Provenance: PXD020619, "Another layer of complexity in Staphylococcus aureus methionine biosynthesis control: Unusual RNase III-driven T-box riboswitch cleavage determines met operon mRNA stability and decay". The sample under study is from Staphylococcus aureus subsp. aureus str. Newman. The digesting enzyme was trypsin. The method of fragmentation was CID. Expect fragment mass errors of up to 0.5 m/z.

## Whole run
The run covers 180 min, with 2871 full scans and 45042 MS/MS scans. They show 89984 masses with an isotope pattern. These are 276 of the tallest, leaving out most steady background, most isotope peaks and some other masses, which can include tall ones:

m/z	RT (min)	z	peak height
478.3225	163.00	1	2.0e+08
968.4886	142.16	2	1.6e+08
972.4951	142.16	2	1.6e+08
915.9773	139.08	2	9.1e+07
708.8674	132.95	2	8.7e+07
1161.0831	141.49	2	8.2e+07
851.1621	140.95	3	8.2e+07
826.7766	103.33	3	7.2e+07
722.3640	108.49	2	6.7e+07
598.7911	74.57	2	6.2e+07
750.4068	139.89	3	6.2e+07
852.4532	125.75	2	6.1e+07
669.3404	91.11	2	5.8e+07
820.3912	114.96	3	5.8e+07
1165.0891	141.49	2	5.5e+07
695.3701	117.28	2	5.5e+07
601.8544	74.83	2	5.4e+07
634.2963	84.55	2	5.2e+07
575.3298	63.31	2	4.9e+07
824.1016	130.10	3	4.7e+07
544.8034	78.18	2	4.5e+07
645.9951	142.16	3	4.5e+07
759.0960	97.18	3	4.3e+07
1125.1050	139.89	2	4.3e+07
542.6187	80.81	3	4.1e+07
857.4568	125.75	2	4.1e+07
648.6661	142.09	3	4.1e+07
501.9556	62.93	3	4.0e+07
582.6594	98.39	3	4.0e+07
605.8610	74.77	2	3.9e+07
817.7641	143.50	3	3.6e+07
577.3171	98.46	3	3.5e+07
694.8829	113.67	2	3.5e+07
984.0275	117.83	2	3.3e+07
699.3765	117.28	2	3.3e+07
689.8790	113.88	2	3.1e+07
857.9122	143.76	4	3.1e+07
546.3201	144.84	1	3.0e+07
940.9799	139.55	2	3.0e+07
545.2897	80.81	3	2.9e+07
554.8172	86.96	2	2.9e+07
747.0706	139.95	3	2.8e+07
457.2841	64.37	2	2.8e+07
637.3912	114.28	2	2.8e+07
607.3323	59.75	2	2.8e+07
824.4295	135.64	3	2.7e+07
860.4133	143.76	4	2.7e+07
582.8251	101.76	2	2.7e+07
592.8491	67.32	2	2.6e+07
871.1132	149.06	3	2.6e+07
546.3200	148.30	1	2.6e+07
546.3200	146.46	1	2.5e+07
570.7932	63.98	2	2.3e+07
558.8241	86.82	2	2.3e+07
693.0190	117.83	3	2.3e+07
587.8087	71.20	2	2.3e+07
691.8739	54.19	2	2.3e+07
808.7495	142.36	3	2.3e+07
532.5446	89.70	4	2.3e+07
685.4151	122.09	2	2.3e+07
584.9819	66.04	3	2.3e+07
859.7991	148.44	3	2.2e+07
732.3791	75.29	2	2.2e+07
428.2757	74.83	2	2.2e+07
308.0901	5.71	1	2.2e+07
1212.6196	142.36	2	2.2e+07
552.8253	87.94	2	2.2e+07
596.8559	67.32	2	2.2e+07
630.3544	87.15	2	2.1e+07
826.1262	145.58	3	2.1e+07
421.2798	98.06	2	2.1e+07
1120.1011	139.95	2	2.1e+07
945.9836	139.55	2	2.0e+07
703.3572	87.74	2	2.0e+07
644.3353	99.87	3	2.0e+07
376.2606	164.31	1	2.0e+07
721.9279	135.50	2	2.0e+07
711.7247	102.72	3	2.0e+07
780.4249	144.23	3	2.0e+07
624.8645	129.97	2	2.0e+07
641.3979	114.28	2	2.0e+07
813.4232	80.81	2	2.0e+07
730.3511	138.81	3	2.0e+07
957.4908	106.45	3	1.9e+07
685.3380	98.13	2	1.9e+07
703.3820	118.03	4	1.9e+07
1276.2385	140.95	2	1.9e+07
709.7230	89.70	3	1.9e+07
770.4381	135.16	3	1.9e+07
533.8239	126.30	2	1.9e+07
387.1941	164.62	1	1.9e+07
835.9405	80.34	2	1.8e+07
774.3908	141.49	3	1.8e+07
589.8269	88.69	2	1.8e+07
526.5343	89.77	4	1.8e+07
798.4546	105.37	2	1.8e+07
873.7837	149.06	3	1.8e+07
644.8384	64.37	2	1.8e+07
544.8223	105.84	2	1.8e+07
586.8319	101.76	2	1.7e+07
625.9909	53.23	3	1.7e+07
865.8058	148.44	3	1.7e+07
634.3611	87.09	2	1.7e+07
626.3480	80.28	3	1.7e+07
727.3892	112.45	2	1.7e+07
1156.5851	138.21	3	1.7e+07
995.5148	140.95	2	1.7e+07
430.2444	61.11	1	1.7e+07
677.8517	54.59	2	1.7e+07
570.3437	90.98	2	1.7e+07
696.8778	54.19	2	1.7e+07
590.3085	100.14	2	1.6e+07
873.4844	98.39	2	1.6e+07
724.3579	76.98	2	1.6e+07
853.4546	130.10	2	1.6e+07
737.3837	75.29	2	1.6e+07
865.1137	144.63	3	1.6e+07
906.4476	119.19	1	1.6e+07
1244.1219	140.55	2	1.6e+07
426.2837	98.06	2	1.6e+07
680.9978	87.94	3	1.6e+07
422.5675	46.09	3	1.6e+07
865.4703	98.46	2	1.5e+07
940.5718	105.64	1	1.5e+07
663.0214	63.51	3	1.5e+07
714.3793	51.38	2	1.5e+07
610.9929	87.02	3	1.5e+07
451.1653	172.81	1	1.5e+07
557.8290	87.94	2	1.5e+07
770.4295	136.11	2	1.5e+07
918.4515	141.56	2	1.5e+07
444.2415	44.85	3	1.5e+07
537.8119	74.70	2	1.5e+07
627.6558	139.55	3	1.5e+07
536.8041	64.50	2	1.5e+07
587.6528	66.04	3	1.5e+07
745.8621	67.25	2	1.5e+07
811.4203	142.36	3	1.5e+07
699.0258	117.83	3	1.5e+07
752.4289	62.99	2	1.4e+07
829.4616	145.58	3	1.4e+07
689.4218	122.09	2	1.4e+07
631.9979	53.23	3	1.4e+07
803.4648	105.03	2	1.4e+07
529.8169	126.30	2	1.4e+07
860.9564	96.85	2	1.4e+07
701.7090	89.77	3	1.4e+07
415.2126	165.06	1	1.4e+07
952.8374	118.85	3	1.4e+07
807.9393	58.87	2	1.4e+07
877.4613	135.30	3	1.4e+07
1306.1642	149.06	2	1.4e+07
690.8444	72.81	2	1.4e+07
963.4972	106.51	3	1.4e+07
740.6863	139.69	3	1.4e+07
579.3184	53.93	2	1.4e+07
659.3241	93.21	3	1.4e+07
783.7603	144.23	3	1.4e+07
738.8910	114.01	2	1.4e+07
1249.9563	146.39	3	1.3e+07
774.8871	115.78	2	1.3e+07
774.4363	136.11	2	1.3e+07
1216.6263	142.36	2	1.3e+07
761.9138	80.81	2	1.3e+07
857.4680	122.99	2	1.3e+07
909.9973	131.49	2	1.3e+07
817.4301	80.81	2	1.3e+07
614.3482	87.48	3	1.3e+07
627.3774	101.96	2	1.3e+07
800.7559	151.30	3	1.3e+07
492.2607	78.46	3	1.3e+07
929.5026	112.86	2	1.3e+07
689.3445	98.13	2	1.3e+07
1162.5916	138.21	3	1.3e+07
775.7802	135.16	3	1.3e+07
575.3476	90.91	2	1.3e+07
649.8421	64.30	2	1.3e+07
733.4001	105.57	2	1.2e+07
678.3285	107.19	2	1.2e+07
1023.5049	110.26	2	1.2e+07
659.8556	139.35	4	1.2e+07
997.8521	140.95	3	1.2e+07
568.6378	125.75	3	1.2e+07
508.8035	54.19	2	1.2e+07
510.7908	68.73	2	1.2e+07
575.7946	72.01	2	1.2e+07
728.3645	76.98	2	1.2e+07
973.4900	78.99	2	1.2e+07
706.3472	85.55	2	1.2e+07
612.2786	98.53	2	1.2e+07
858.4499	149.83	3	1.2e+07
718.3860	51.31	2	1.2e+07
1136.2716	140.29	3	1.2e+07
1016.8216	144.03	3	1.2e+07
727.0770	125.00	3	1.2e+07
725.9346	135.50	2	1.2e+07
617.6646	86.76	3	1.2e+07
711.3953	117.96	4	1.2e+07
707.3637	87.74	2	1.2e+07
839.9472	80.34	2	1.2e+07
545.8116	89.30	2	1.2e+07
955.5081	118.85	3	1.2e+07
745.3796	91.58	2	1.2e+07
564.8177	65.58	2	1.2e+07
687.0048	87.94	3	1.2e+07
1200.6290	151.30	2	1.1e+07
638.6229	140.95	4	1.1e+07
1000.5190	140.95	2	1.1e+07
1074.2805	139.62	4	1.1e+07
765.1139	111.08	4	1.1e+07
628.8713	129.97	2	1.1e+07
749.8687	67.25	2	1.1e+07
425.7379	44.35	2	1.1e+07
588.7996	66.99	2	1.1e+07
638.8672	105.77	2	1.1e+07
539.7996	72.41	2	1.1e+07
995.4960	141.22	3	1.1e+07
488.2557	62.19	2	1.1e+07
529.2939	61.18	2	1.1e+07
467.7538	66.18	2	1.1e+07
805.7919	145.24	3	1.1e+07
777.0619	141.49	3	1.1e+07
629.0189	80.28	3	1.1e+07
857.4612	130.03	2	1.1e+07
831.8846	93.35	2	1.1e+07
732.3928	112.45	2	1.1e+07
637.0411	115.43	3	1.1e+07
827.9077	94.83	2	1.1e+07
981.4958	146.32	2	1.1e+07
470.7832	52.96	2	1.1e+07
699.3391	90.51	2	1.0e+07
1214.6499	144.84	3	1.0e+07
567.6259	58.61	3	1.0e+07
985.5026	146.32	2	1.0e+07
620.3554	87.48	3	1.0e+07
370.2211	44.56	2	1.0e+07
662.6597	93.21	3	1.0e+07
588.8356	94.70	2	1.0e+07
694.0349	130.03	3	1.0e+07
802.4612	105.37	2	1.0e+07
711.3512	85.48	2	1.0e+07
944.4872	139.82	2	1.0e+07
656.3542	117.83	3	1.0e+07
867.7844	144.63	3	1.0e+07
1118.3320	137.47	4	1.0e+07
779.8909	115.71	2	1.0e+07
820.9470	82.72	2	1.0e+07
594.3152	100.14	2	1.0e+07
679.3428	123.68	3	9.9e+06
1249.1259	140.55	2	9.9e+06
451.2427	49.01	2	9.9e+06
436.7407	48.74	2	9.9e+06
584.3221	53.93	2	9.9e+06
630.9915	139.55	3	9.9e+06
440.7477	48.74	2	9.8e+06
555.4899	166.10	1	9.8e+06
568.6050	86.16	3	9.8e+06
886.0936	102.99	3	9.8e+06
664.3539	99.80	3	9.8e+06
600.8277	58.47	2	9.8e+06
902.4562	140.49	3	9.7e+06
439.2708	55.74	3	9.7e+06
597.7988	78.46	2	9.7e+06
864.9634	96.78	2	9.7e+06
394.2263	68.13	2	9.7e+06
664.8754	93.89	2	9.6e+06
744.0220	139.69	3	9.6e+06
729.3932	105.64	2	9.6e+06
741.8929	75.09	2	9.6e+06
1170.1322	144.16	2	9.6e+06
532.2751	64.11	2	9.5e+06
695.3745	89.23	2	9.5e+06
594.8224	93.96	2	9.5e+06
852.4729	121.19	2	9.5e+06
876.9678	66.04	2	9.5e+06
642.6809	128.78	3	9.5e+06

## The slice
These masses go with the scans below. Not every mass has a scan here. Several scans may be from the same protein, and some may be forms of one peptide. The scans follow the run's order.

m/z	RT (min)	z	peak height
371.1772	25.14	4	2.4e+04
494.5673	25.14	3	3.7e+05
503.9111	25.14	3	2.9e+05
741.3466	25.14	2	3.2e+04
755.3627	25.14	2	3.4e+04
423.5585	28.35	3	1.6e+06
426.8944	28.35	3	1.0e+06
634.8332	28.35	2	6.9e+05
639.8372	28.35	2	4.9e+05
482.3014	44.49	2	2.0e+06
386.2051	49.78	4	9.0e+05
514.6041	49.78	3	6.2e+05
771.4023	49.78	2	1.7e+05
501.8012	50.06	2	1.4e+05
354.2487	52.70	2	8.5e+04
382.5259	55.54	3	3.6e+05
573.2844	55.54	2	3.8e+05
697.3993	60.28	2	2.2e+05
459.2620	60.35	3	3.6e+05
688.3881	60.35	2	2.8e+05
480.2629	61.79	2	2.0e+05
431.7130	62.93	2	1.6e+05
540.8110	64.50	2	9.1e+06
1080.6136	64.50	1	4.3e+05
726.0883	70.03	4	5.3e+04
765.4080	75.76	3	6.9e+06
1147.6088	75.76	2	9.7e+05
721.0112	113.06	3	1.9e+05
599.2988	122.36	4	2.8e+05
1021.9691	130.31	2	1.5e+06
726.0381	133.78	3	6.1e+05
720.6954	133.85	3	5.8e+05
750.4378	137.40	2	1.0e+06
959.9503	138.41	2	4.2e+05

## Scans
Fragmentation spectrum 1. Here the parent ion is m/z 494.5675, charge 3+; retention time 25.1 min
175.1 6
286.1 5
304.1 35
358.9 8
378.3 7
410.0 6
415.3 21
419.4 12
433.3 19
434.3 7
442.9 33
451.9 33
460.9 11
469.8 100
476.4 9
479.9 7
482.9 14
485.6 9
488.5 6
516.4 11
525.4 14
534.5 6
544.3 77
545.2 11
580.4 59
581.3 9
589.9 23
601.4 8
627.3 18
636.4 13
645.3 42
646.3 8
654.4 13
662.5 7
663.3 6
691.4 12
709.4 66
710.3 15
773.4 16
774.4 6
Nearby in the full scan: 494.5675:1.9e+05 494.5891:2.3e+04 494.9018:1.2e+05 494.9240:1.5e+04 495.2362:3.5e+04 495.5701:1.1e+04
Assignment: REEETKEFEER
Confidence in the match: near certain
Protein: Small ribosomal subunit protein uS5 (rpsE, P66578)
Fragment annotation: 469.8 y7++; 544.3 b4; 709.4 y5; 580.4 y4; 645.3 b5; 304.1 y2; 451.9 b7++; 442.9 y10+++ or b7-H2O++; 589.9 b9++ or y9-H2O++; 415.3 b3; 433.3 y3; 627.3 b5-H2O; 773.4 b6; 710.3 y5 iso1; 525.4 b8++ or y8-H2O++; 654.4 b10++ or y10-H2O++; 691.4 y5-H2O; 419.4 y6++; 516.4 b8-H2O++ or a4; 460.9 y7-H2O++; 545.2 b4 iso1; 581.3 y4 iso1; 646.3 b5 iso1; 434.3 y3 iso1; 378.3 b6-H2O++; 534.5 y8++; 175.1 y1; 774.4 b6 iso1

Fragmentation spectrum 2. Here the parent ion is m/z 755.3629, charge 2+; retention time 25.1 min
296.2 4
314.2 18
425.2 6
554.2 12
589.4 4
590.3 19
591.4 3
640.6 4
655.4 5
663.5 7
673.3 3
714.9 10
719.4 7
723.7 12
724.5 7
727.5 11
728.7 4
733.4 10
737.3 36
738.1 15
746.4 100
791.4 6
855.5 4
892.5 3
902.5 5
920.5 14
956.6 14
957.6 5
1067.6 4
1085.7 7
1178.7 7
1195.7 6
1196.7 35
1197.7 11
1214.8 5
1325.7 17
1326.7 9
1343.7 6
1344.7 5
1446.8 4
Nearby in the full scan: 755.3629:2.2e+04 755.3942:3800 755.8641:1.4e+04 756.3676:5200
Assignment: R[+10.0083]EEETK[+8.0142]EFEER[+10.0083]
Confidence in the match: near certain
Protein: Small ribosomal subunit protein uS5 (rpsE, P66578)
Fragment annotation: 746.4 precursor-H2O++; 1196.7 b9; 590.3 y4; 314.2 y2; 1325.7 b10; 956.6 y7; 920.5 b7; 554.2 b4; 1197.7 b9 iso1; 719.4 y5; 1178.7 b9-H2O; 1085.7 y8; 791.4 b6; 1343.7 y10; 1344.7 y10 iso1; 902.5 b7-H2O; 1214.8 y9; 957.6 y7 iso1; 655.4 b5; 855.5 y6; 591.4 y4 iso1; 892.5 a7

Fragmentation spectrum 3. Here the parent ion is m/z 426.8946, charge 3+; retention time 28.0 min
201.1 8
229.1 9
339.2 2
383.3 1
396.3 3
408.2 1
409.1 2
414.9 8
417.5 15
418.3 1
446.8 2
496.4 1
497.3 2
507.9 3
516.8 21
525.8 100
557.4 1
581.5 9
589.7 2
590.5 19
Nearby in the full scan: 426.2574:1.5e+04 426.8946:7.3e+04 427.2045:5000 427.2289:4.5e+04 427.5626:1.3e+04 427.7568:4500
Assignment: VEGTTPHTITGR[+10.0083]
Confidence in the match: near certain
Protein: Small ribosomal subunit protein uS5 (rpsE, P66578)
Fragment annotation: 525.8 y10++; 516.8 y10-H2O++; 590.5 y11++; 581.5 y11-H2O++; 229.1 b2; 201.1 a2; 396.3 y7++

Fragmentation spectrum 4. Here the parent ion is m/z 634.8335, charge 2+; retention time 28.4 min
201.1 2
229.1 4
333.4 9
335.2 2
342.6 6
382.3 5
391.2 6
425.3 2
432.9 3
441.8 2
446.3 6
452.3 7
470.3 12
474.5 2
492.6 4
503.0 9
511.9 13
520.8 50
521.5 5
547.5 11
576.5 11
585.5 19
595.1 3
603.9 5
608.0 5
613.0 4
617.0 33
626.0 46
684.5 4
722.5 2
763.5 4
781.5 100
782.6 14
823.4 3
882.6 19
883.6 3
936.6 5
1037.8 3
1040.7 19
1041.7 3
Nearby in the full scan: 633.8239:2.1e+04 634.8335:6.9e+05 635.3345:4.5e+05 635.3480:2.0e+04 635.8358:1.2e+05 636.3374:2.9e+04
Assignment: VEGTTPHTITGR
Confidence in the match: near certain
Protein: Small ribosomal subunit protein uS5 (rpsE, P66578)
Fragment annotation: 781.5 y7; 520.8 y10++; 626.0 precursor-H2O++; 882.6 y8; 585.5 b6 or y11++; 1040.7 y10; 782.6 y7 iso1; 511.9 y10-H2O++; 470.3 b5-H2O; 547.5 y5; 576.5 y11-H2O++; 333.4 y3; 446.3 y4; 382.3 y7-H2O++; 936.6 b9; 492.6 y9++; 684.5 y6; 763.5 y7-H2O; 229.1 b2; 883.6 y8 iso1; 1037.8 b10; 1041.7 y10 iso1; 823.4 b8; 201.1 a2; 441.8 y8++; 722.5 b7

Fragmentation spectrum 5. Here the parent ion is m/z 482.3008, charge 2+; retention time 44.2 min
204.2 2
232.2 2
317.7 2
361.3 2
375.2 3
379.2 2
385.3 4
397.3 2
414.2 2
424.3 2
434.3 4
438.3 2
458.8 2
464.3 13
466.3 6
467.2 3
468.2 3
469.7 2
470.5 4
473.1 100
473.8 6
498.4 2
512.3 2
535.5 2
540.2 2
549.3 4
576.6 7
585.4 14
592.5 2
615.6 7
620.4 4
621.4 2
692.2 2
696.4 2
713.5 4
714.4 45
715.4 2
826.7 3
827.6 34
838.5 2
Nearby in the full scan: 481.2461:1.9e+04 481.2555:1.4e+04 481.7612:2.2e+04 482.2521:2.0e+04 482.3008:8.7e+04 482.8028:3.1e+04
Assignment: K[+8.0142]IESLLSR[+10.0083]
Confidence in the match: near certain
Protein: Transcriptional regulator SarA (sarA, A6QES8)
Fragment annotation: 473.1 precursor-H2O++; 714.4 y6; 827.6 y7; 585.4 y5; 466.3 b4; 385.3 y3; 498.4 y4; 696.4 y6-H2O; 361.3 b3-H2O; 715.4 y6 iso1; 379.2 b3

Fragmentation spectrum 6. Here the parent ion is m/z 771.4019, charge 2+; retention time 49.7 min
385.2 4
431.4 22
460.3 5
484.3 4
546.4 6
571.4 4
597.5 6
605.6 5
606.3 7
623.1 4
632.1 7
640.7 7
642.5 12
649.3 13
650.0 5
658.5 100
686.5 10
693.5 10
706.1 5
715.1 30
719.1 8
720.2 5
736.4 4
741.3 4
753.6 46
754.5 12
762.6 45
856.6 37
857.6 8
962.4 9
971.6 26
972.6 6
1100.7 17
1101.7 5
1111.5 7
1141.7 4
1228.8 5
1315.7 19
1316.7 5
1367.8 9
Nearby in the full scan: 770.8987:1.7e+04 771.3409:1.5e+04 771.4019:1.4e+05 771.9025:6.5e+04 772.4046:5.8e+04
Assignment: ILSQEDYFDKKR
Confidence in the match: near certain
Protein: Transcriptional regulator SarA (sarA, A6QES8)
Fragment annotation: 658.5 y10++; 762.6 precursor-H2O++; 856.6 y6; 715.1 y11++; 971.6 y7; 431.4 y3; 1315.7 y10; 1100.7 y8; 649.3 y10-H2O++; 686.5 b6; 693.5 y5; 1367.8 b11; 857.6 y6 iso1; 1111.5 b9; 972.6 y7 iso1; 546.4 y4; 1228.8 y9; 1101.7 y8 iso1; 1316.7 y10 iso1; 706.1 y11-H2O++; 571.4 b5

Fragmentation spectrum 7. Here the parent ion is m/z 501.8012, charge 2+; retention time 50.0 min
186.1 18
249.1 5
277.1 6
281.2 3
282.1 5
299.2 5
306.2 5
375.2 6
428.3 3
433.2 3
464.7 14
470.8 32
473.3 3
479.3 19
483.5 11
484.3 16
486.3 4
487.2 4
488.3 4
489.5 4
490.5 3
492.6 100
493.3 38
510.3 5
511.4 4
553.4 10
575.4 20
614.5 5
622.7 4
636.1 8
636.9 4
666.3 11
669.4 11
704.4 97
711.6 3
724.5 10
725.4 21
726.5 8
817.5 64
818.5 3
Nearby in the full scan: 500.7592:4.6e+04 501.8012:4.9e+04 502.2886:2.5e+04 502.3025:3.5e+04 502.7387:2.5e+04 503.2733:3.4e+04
Assignment: [+57.0215]-KIESLLSR
Confidence in the match: very likely
Protein: Transcriptional regulator SarA (sarA, A6QES8)
Fragment annotation: 492.6 precursor-H2O++; 704.4 y6; 817.5 y7; 575.4 y5; 186.1 b1; 724.5 b6-NH3; 375.2 y3; 282.1 b2-NH3; 299.2 b2; 488.3 y4; 428.3 b3; 281.2 b2-H2O; 818.5 y7 iso1

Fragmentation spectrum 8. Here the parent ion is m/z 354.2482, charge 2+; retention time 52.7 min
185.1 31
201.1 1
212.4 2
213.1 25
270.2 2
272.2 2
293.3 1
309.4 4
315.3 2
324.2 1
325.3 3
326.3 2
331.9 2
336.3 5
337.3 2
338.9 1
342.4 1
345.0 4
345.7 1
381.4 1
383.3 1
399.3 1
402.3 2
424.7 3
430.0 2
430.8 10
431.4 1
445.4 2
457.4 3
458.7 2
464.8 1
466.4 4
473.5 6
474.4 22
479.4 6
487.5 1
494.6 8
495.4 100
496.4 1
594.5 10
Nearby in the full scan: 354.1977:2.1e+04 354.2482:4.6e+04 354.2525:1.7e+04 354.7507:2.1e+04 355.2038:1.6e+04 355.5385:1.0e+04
Assignment: IVGLIGK[+8.0142]
Confidence in the match: very likely
Protein: ABC transporter ATP-binding protein (NWMN_1867, A0A0H3K9G3)
Fragment annotation: 495.4 y5; 185.1 a2; 213.1 b2; 594.5 y6; 479.4 b5-NH3; 325.3 y3; 212.4 y2

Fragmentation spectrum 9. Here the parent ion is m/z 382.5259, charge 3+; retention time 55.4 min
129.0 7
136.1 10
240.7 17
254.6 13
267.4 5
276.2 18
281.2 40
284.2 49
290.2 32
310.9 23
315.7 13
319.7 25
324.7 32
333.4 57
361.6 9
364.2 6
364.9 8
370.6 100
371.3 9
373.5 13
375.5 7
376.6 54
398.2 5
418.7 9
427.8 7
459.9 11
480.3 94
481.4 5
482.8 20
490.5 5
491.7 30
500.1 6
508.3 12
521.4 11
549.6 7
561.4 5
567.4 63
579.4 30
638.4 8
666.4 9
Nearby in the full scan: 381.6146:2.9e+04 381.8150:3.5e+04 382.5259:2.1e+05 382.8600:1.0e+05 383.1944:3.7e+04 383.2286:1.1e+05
Assignment: YKTDASFWK
Confidence in the match: near certain
Protein: Thioredoxin (ACR79_12645, W8UWE2)
Fragment annotation: 480.3 y3; 567.4 y4; 333.4 y2 or b6++; 376.6 precursor-H2O+++; 284.2 y4++; 281.2 b5-H2O++; 290.2 b5++; 324.7 b6-H2O++; 579.4 b5; 319.7 y5++; 310.9 y5-H2O++; 482.8 y8-H2O++; 240.7 y3++; 254.6 b4++; 508.3 b4; 136.1 imm(Y); 666.4 b6; 638.4 y5; 427.8 y7++; 561.4 b5-H2O; 398.2 b7-H2O++; 481.4 y3 iso1

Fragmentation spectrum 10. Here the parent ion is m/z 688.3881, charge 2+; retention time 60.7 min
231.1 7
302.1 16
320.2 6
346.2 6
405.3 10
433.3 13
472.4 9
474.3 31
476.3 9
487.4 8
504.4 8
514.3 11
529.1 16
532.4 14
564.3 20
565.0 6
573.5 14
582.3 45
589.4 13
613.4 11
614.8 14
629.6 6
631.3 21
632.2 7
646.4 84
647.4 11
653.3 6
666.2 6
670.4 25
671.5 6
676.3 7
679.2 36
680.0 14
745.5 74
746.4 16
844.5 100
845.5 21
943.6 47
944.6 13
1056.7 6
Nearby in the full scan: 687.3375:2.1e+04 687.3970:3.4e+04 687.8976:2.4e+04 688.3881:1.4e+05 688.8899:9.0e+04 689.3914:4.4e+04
Assignment: FTALVVVGDKNGR
Confidence in the match: near certain
Protein: Small ribosomal subunit protein uS5 (rpsE, P66578)
Fragment annotation: 844.5 y8; 646.4 y6; 745.5 y7; 943.6 y9; 679.2 precursor-H2O++; 474.3 y4; 845.5 y8 iso1; 631.3 b6; 302.1 b3-H2O; 529.1 y10++; 746.4 y7 iso1; 532.4 b5; 614.8 y12++; 589.4 y5; 944.6 y9 iso1; 433.3 b4; 514.3 b5-H2O; 647.4 y6 iso1; 613.4 b6-H2O; 405.3 a4; 472.4 y9++; 504.4 a5; 231.1 b2-H2O; 632.2 b6 iso1; 1056.7 y10; 320.2 b3; 346.2 y3

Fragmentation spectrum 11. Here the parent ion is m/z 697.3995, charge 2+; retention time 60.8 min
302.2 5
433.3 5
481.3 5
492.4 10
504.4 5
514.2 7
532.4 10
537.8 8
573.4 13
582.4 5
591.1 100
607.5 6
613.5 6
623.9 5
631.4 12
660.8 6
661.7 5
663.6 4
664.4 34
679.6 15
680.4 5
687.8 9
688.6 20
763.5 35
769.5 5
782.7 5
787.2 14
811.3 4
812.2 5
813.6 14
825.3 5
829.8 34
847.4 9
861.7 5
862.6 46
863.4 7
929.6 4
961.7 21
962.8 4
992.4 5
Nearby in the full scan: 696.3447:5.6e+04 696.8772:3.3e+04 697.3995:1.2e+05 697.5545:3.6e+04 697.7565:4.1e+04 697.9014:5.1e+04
Relative to scan 10, this peptide measures about 18.02 Da heavier. Shared peaks include that scan's b4, b5 and b6. Shifted by that mass: scan 10's y4 to 492.4, y5 to 607.5, y6 to 664.4, y7 to 763.5, y8 to 862.6.
Assignment: FTALVVVGDK[+8.0142]NGR[+10.0083]
Confidence in the match: near certain
Protein: Small ribosomal subunit protein uS5 (rpsE, P66578)
Fragment annotation: 862.6 y8; 763.5 y7; 664.4 y6; 961.7 y9; 688.6 precursor-H2O++; 573.4 y11++; 631.4 b6; 492.4 y4; 532.4 b5; 537.8 y10++; 863.4 y8 iso1; 607.5 y5; 613.5 b6-H2O; 302.2 b3-H2O; 623.9 y12++; 481.3 y9++; 433.3 b4; 769.5 b8-H2O; 504.4 a5; 962.8 y9 iso1

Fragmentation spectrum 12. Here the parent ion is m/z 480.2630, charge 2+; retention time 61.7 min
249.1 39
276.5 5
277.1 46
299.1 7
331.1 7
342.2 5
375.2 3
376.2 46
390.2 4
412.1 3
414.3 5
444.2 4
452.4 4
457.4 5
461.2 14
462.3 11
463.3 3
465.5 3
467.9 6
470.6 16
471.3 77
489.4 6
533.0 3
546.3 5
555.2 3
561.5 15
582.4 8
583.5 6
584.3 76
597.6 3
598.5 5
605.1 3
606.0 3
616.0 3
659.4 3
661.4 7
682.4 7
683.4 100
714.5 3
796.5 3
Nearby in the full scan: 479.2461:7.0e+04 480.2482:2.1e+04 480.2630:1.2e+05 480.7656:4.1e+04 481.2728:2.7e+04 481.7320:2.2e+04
Assignment: YLVLGDNR[+10.0083]
Confidence in the match: near certain
Protein: Signal peptidase IB (spsB, P0A070)
Fragment annotation: 683.4 y6; 584.3 y5; 277.1 b2; 376.2 b3; 249.1 a2; 299.1 y2; 661.4 b6; 489.4 b4; 342.2 y6++; 546.3 b5; 414.3 y3; 796.5 y7

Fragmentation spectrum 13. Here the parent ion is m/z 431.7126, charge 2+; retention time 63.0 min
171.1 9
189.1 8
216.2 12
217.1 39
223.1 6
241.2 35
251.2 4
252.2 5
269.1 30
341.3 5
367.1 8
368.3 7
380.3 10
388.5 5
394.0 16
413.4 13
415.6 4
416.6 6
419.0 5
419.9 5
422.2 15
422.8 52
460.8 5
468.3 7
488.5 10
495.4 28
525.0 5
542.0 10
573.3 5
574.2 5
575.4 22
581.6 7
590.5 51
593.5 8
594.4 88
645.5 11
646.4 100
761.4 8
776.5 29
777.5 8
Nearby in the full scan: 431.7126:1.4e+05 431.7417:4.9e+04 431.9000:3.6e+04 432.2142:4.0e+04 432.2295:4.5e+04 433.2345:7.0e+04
Assignment: TDASFWK[+8.0142]
Confidence in the match: near certain
Protein: Thioredoxin (ACR79_12645, W8UWE2)
Fragment annotation: 646.4 y5; 422.8 precursor-H2O++; 217.1 b2; 575.4 y4; 488.5 y3; 761.4 y6; 189.1 a2; 341.3 y2

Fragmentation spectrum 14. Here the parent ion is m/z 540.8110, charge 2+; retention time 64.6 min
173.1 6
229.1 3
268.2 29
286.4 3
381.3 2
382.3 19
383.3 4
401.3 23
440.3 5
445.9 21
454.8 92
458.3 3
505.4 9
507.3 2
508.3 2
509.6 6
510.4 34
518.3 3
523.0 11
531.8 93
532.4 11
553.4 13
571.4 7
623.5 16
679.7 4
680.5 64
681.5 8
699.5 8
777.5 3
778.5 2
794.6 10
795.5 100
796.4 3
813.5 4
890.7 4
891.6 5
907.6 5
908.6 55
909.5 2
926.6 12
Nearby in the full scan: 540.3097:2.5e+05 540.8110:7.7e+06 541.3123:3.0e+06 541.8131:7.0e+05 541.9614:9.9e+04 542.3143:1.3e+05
Assignment: ATIDGLQNLK[+8.0142]
Confidence in the match: near certain
Protein: Small ribosomal subunit protein uS5 (rpsE, P66578)
Fragment annotation: 795.5 y7; 531.8 precursor-H2O++; 454.8 y8++; 680.5 y6; 908.6 y8; 510.4 y4; 268.2 b3-H2O or y2; 401.3 b4; 445.9 y8-H2O++; 382.3 y3; 623.5 y5; 553.4 b6-H2O; 926.6 b9; 505.4 y9++; 699.5 b7; 571.4 b6; 173.1 b2; 440.3 b5-H2O; 891.6 y8-NH3; 813.5 b8; 890.7 y8-H2O; 458.3 b5; 796.4 y7 iso1; 777.5 y7-H2O

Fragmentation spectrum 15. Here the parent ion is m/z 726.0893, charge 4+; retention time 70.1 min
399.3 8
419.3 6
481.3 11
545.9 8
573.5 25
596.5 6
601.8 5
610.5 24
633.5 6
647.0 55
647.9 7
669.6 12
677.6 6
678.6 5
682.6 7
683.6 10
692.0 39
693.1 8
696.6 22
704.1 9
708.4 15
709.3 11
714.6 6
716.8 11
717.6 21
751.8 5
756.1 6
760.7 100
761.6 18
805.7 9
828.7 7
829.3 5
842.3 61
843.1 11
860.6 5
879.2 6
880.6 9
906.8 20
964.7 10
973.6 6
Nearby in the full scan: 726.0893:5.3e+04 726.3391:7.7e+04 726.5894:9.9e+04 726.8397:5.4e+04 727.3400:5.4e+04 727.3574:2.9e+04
Assignment: VYRPTDENDEYAGVFGDNGAENVNKK
Confidence in the match: very likely
Protein: Urease subunit beta (ureB, A6QJC9)
Fragment annotation: 760.7 y15++; 842.3 y16++; 647.0 y12++; 692.0 b11++; 573.5 y11++; 610.5 b10++; 696.6 y13++; 906.8 y17++; 805.7 b14++; 880.6 y24+++; 545.9 b9++; 879.2 b15++; 419.3 b3; 973.6 y9

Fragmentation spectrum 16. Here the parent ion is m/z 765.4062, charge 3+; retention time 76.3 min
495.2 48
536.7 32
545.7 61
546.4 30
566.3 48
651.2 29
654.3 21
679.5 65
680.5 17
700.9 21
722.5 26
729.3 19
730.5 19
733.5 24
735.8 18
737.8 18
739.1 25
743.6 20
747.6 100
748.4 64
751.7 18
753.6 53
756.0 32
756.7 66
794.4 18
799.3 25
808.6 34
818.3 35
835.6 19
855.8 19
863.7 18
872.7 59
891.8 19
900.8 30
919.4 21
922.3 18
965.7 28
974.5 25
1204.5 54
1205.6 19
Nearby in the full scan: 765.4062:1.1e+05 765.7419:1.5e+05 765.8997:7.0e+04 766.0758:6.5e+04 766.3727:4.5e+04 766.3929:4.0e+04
Assignment: YGSGSVFMK[+8.0142]PAAPGTGVIAGGPVR[+10.0083]
Confidence in the match: very likely
Protein: Small ribosomal subunit protein uS5 (rpsE, P66578)
Fragment annotation: 679.5 y7; 545.7 y12++; 872.7 y18++; 1204.5 b12; 566.3 y6; 495.2 y5; 808.6 b17++; 900.8 b19++; 651.2 b13++; 965.7 y20++; 799.3 y17++ or b17-H2O++; 733.5 y16++; 1205.6 b12 iso1; 835.6 y9; 730.5 b15++; 922.3 y19++; 863.7 y18-H2O++; 680.5 y7 iso1

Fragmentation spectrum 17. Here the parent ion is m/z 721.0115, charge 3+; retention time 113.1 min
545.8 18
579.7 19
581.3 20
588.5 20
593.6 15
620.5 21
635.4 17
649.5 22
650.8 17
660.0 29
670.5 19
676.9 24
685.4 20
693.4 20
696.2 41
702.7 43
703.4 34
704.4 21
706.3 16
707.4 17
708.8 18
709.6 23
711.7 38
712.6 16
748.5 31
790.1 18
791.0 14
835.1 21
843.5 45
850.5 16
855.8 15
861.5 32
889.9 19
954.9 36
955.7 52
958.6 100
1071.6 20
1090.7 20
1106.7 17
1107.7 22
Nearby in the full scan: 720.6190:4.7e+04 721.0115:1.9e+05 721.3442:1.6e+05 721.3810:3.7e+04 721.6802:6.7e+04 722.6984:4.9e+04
Assignment: KYGSNVVLNDIDFDFGDSR
Confidence in the match: near certain
Protein: ABC transporter ATP-binding protein (NWMN_1867, A0A0H3K9G3)
Fragment annotation: 958.6 y8; 843.5 y7; 696.2 y6; 861.5 b8; 748.5 b7; 660.0 b12++; 649.5 b6; 1090.7 b10; 581.3 y5; 1071.6 y9; 545.8 b10++; 707.4 y12++; 593.6 b11-H2O++ or y10++

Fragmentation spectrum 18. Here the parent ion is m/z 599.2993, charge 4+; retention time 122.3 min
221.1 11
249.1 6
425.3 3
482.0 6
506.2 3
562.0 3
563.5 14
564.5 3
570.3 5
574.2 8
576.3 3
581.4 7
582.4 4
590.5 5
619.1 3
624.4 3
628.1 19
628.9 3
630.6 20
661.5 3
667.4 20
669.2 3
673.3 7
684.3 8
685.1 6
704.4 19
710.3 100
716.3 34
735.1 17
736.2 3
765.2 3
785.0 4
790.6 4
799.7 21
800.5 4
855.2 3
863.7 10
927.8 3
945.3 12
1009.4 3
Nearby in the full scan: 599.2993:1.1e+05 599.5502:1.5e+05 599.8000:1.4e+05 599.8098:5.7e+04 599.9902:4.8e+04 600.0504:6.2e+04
Assignment: TFEQYQETLEYILSHHVTR
Confidence in the match: near certain
Protein: 3-dehydroquinate synthase (aroB, A6QH16)
Fragment annotation: 710.3 y17-H2O+++; 716.3 y17+++; 799.7 y13++; 630.6 y15+++; 667.4 y16-H2O+++ or y16-NH3+++; 628.1 y10++; 735.1 y12++; 563.5 y9++; 945.3 y15++; 221.1 a2; 863.7 y14++; 684.3 y11++; 482.0 y8++; 249.1 b2; 506.2 b4; 669.2 b5; 425.3 y7++

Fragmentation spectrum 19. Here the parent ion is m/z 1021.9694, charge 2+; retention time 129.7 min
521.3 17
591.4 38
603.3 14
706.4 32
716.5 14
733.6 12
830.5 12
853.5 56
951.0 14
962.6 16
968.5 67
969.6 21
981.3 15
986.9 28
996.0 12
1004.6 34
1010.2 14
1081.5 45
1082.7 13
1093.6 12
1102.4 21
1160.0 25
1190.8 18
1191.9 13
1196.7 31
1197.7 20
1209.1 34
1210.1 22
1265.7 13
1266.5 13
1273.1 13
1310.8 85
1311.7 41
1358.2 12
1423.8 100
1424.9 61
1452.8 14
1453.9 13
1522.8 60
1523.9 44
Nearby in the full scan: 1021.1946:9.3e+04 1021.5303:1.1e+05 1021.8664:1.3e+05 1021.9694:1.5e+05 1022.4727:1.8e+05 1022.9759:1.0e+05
Assignment: YGSNVVLNDIDFDFGDSR[+10.0083]
Confidence in the match: near certain
Protein: ABC transporter ATP-binding protein (NWMN_1867, A0A0H3K9G3)
Fragment annotation: 1423.8 y12; 1310.8 y11; 968.5 y8; 1424.9 y12 iso1; 1522.8 y13; 853.5 y7; 1081.5 y9; 1523.9 y13 iso1; 1311.7 y11 iso1; 591.4 y5; 706.4 y6; 1196.7 y10; 969.6 y8 iso1; 1197.7 y10 iso1; 1190.8 b11; 521.3 b5; 962.6 b9; 1452.8 b13; 716.5 b7-NH3; 603.3 b6-NH3; 1082.7 y9 iso1; 1453.9 b13 iso1; 1191.9 b11 iso1; 830.5 b8-NH3; 733.6 b7

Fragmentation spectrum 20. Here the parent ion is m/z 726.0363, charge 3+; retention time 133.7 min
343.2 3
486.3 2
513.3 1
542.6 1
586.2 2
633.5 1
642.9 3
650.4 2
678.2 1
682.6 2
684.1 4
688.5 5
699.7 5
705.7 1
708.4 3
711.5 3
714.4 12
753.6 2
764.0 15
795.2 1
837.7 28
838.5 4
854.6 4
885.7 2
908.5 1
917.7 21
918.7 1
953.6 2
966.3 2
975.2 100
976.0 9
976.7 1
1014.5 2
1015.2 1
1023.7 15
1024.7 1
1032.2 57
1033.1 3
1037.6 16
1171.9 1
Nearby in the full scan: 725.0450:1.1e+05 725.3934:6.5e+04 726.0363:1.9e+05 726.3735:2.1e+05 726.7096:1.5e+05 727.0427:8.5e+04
Assignment: INDC[+57.0215]FELLSMVTYADK[+8.0142]LK[+8.0142]
Confidence in the match: near certain
Protein: Transcriptional regulator SarA (sarA, A6QES8)
Fragment annotation: 975.2 y16++; 1032.2 y17++; 837.7 y14++; 917.7 y15++; 764.0 y13++; 688.5 y17+++; 699.7 y12++; 854.6 y7; 642.9 y11++; 343.2 b3; 966.3 y16-H2O++

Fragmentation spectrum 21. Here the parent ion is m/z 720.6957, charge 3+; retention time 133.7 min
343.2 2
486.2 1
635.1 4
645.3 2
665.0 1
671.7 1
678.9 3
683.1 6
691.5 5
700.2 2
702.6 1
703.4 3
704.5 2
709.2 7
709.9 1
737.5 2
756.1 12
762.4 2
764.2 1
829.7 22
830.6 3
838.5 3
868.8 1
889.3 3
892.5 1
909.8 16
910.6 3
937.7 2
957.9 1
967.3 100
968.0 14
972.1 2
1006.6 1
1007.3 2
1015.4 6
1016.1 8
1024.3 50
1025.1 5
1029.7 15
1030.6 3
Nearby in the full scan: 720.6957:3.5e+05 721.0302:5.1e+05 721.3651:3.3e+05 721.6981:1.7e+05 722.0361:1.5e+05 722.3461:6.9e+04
Compared with scan 20, the neutral mass is about 16.02 Da lighter. Shifted by that mass, divided by the ion's charge: that scan's y7 to 838.5, y11++ to 635.1, y12++ to 691.5, y13++ to 756.1, y15++ to 909.8.
Assignment: INDC[+57.0215]FELLSMVTYADKLK
Confidence in the match: near certain
Protein: Transcriptional regulator SarA (sarA, A6QES8)
Fragment annotation: 967.3 y16++; 1024.3 y17++; 829.7 y14++ or b14++; 909.8 y15++; 756.1 y13++; 691.5 y12++; 635.1 y11++; 838.5 y7; 703.4 b12-H2O++

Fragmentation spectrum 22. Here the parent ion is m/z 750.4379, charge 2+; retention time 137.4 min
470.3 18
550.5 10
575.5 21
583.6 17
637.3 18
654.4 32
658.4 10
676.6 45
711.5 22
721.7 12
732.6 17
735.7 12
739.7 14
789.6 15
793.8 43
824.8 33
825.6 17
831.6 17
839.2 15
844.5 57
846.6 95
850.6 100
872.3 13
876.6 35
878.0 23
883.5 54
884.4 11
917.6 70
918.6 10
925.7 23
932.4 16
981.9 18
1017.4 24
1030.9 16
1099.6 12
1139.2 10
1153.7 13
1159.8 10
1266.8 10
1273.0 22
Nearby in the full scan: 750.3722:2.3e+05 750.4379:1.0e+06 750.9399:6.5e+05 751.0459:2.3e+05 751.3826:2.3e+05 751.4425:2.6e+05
Assignment: [+57.0215]-AVLELAGITDILSK
Confidence in the match: likely
Protein: Small ribosomal subunit protein uS5 (rpsE, P66578), if the peptide is right
Fragment annotation: 846.6 y8; 917.6 y9; 676.6 y6; 824.8 b8; 654.4 b6; 925.7 b9; 711.5 b7; 1273.0 y12; 575.5 y5; 470.3 b4; 583.6 b5; 825.6 b8 iso1; 1030.9 y10; 789.6 y7; 1153.7 b11; 918.6 y9 iso1; 1266.8 b12; 1159.8 y11

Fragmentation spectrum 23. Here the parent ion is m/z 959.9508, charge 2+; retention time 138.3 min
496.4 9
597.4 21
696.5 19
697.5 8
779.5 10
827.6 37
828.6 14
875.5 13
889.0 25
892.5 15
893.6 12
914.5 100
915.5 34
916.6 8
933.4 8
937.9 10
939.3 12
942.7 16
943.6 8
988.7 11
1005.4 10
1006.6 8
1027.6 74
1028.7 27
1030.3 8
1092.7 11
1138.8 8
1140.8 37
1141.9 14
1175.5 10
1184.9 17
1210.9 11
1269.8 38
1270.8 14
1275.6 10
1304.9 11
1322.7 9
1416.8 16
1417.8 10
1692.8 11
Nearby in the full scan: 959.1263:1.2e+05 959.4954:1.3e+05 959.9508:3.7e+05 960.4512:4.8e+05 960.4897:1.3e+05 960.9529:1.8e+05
Assignment: INDC[+57.0215]FELLSMVTYADK
Confidence in the match: near certain
Protein: Transcriptional regulator SarA (sarA, A6QES8)
Fragment annotation: 914.5 y8; 1027.6 y9; 1269.8 y11; 1140.8 y10; 827.6 y7; 915.5 y8 iso1; 1028.7 y9 iso1; 597.4 y5; 696.5 y6; 1416.8 y12; 892.5 b7; 1141.9 y10 iso1; 828.6 y7 iso1; 1270.8 y11 iso1; 875.5 b7-NH3; 1092.7 b9; 779.5 b6; 1417.8 y12 iso1; 1322.7 b11; 496.4 y4; 697.5 y6 iso1

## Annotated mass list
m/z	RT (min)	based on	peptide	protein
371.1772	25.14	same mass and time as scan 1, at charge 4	REEETKEFEER	rpsE
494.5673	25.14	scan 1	REEETKEFEER	rpsE
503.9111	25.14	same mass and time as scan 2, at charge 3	R[+10.0083]EEETK[+8.0142]EFEER[+10.0083]	rpsE
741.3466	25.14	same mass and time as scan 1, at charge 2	REEETKEFEER	rpsE
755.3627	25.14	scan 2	R[+10.0083]EEETK[+8.0142]EFEER[+10.0083]	rpsE
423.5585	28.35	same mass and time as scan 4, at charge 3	VEGTTPHTITGR	rpsE
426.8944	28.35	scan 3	VEGTTPHTITGR[+10.0083]	rpsE
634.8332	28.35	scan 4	VEGTTPHTITGR	rpsE
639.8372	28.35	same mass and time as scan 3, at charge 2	VEGTTPHTITGR[+10.0083]	rpsE
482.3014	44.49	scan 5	K[+8.0142]IESLLSR[+10.0083]	sarA
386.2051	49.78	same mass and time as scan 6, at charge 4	ILSQEDYFDKKR	sarA
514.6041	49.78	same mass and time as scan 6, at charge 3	ILSQEDYFDKKR	sarA
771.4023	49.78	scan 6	ILSQEDYFDKKR	sarA
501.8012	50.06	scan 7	[+57.0215]-KIESLLSR	sarA
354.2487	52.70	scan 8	IVGLIGK[+8.0142]	ABC transporter ATP-binding protein (A0A0H3K9G3)
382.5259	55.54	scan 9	YKTDASFWK	Thioredoxin (W8UWE2)
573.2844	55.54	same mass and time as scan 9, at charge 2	YKTDASFWK	Thioredoxin (W8UWE2)
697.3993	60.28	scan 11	FTALVVVGDK[+8.0142]NGR[+10.0083]	rpsE
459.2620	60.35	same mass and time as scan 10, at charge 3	FTALVVVGDKNGR	rpsE
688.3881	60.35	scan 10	FTALVVVGDKNGR	rpsE
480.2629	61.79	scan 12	YLVLGDNR[+10.0083]	spsB
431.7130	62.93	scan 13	TDASFWK[+8.0142]	Thioredoxin (W8UWE2)
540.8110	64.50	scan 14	ATIDGLQNLK[+8.0142]	rpsE
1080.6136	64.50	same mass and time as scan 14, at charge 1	ATIDGLQNLK[+8.0142]	rpsE
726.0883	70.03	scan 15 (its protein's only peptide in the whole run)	VYRPTDENDEYAGVFGDNGAENVNKK	ureB (rests on one peptide)
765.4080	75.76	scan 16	YGSGSVFMK[+8.0142]PAAPGTGVIAGGPVR[+10.0083]	rpsE
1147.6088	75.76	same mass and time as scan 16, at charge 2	YGSGSVFMK[+8.0142]PAAPGTGVIAGGPVR[+10.0083]	rpsE
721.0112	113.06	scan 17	KYGSNVVLNDIDFDFGDSR	ABC transporter ATP-binding protein (A0A0H3K9G3)
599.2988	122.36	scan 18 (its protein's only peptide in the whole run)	TFEQYQETLEYILSHHVTR	aroB (rests on one peptide)
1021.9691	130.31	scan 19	YGSNVVLNDIDFDFGDSR[+10.0083]	ABC transporter ATP-binding protein (A0A0H3K9G3)
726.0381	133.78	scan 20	INDC[+57.0215]FELLSMVTYADK[+8.0142]LK[+8.0142]	sarA
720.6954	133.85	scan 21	INDC[+57.0215]FELLSMVTYADKLK	sarA
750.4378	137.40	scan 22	[+57.0215]-AVLELAGITDILSK (uncertain)	rpsE, if the peptide is right
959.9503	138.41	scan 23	INDC[+57.0215]FELLSMVTYADK	sarA

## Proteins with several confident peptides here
- Scans 1, 2, 3, 4, 10, 11, 14 and 16: 5 peptides of Small ribosomal subunit protein uS5 (rpsE, P66578). These scans cover residues 4-14, 33-45, 77-112 and 139-148 of its 166 residues. Scan 22 may belong here too.
- Scans 5, 6, 7, 20, 21 and 23: 4 peptides of Transcriptional regulator SarA (sarA, A6QES8). These scans cover residues 6-23, 73-84 and 103-110 of its 124 residues.
- Scans 8, 17 and 19: 3 peptides of ABC transporter ATP-binding protein (NWMN_1867, A0A0H3K9G3). These scans cover residues 9-34 of its 290 residues.
- Scans 9 and 13: 2 peptides of Thioredoxin (ACR79_12645, W8UWE2). These scans cover residues 166-174 of its 187 residues.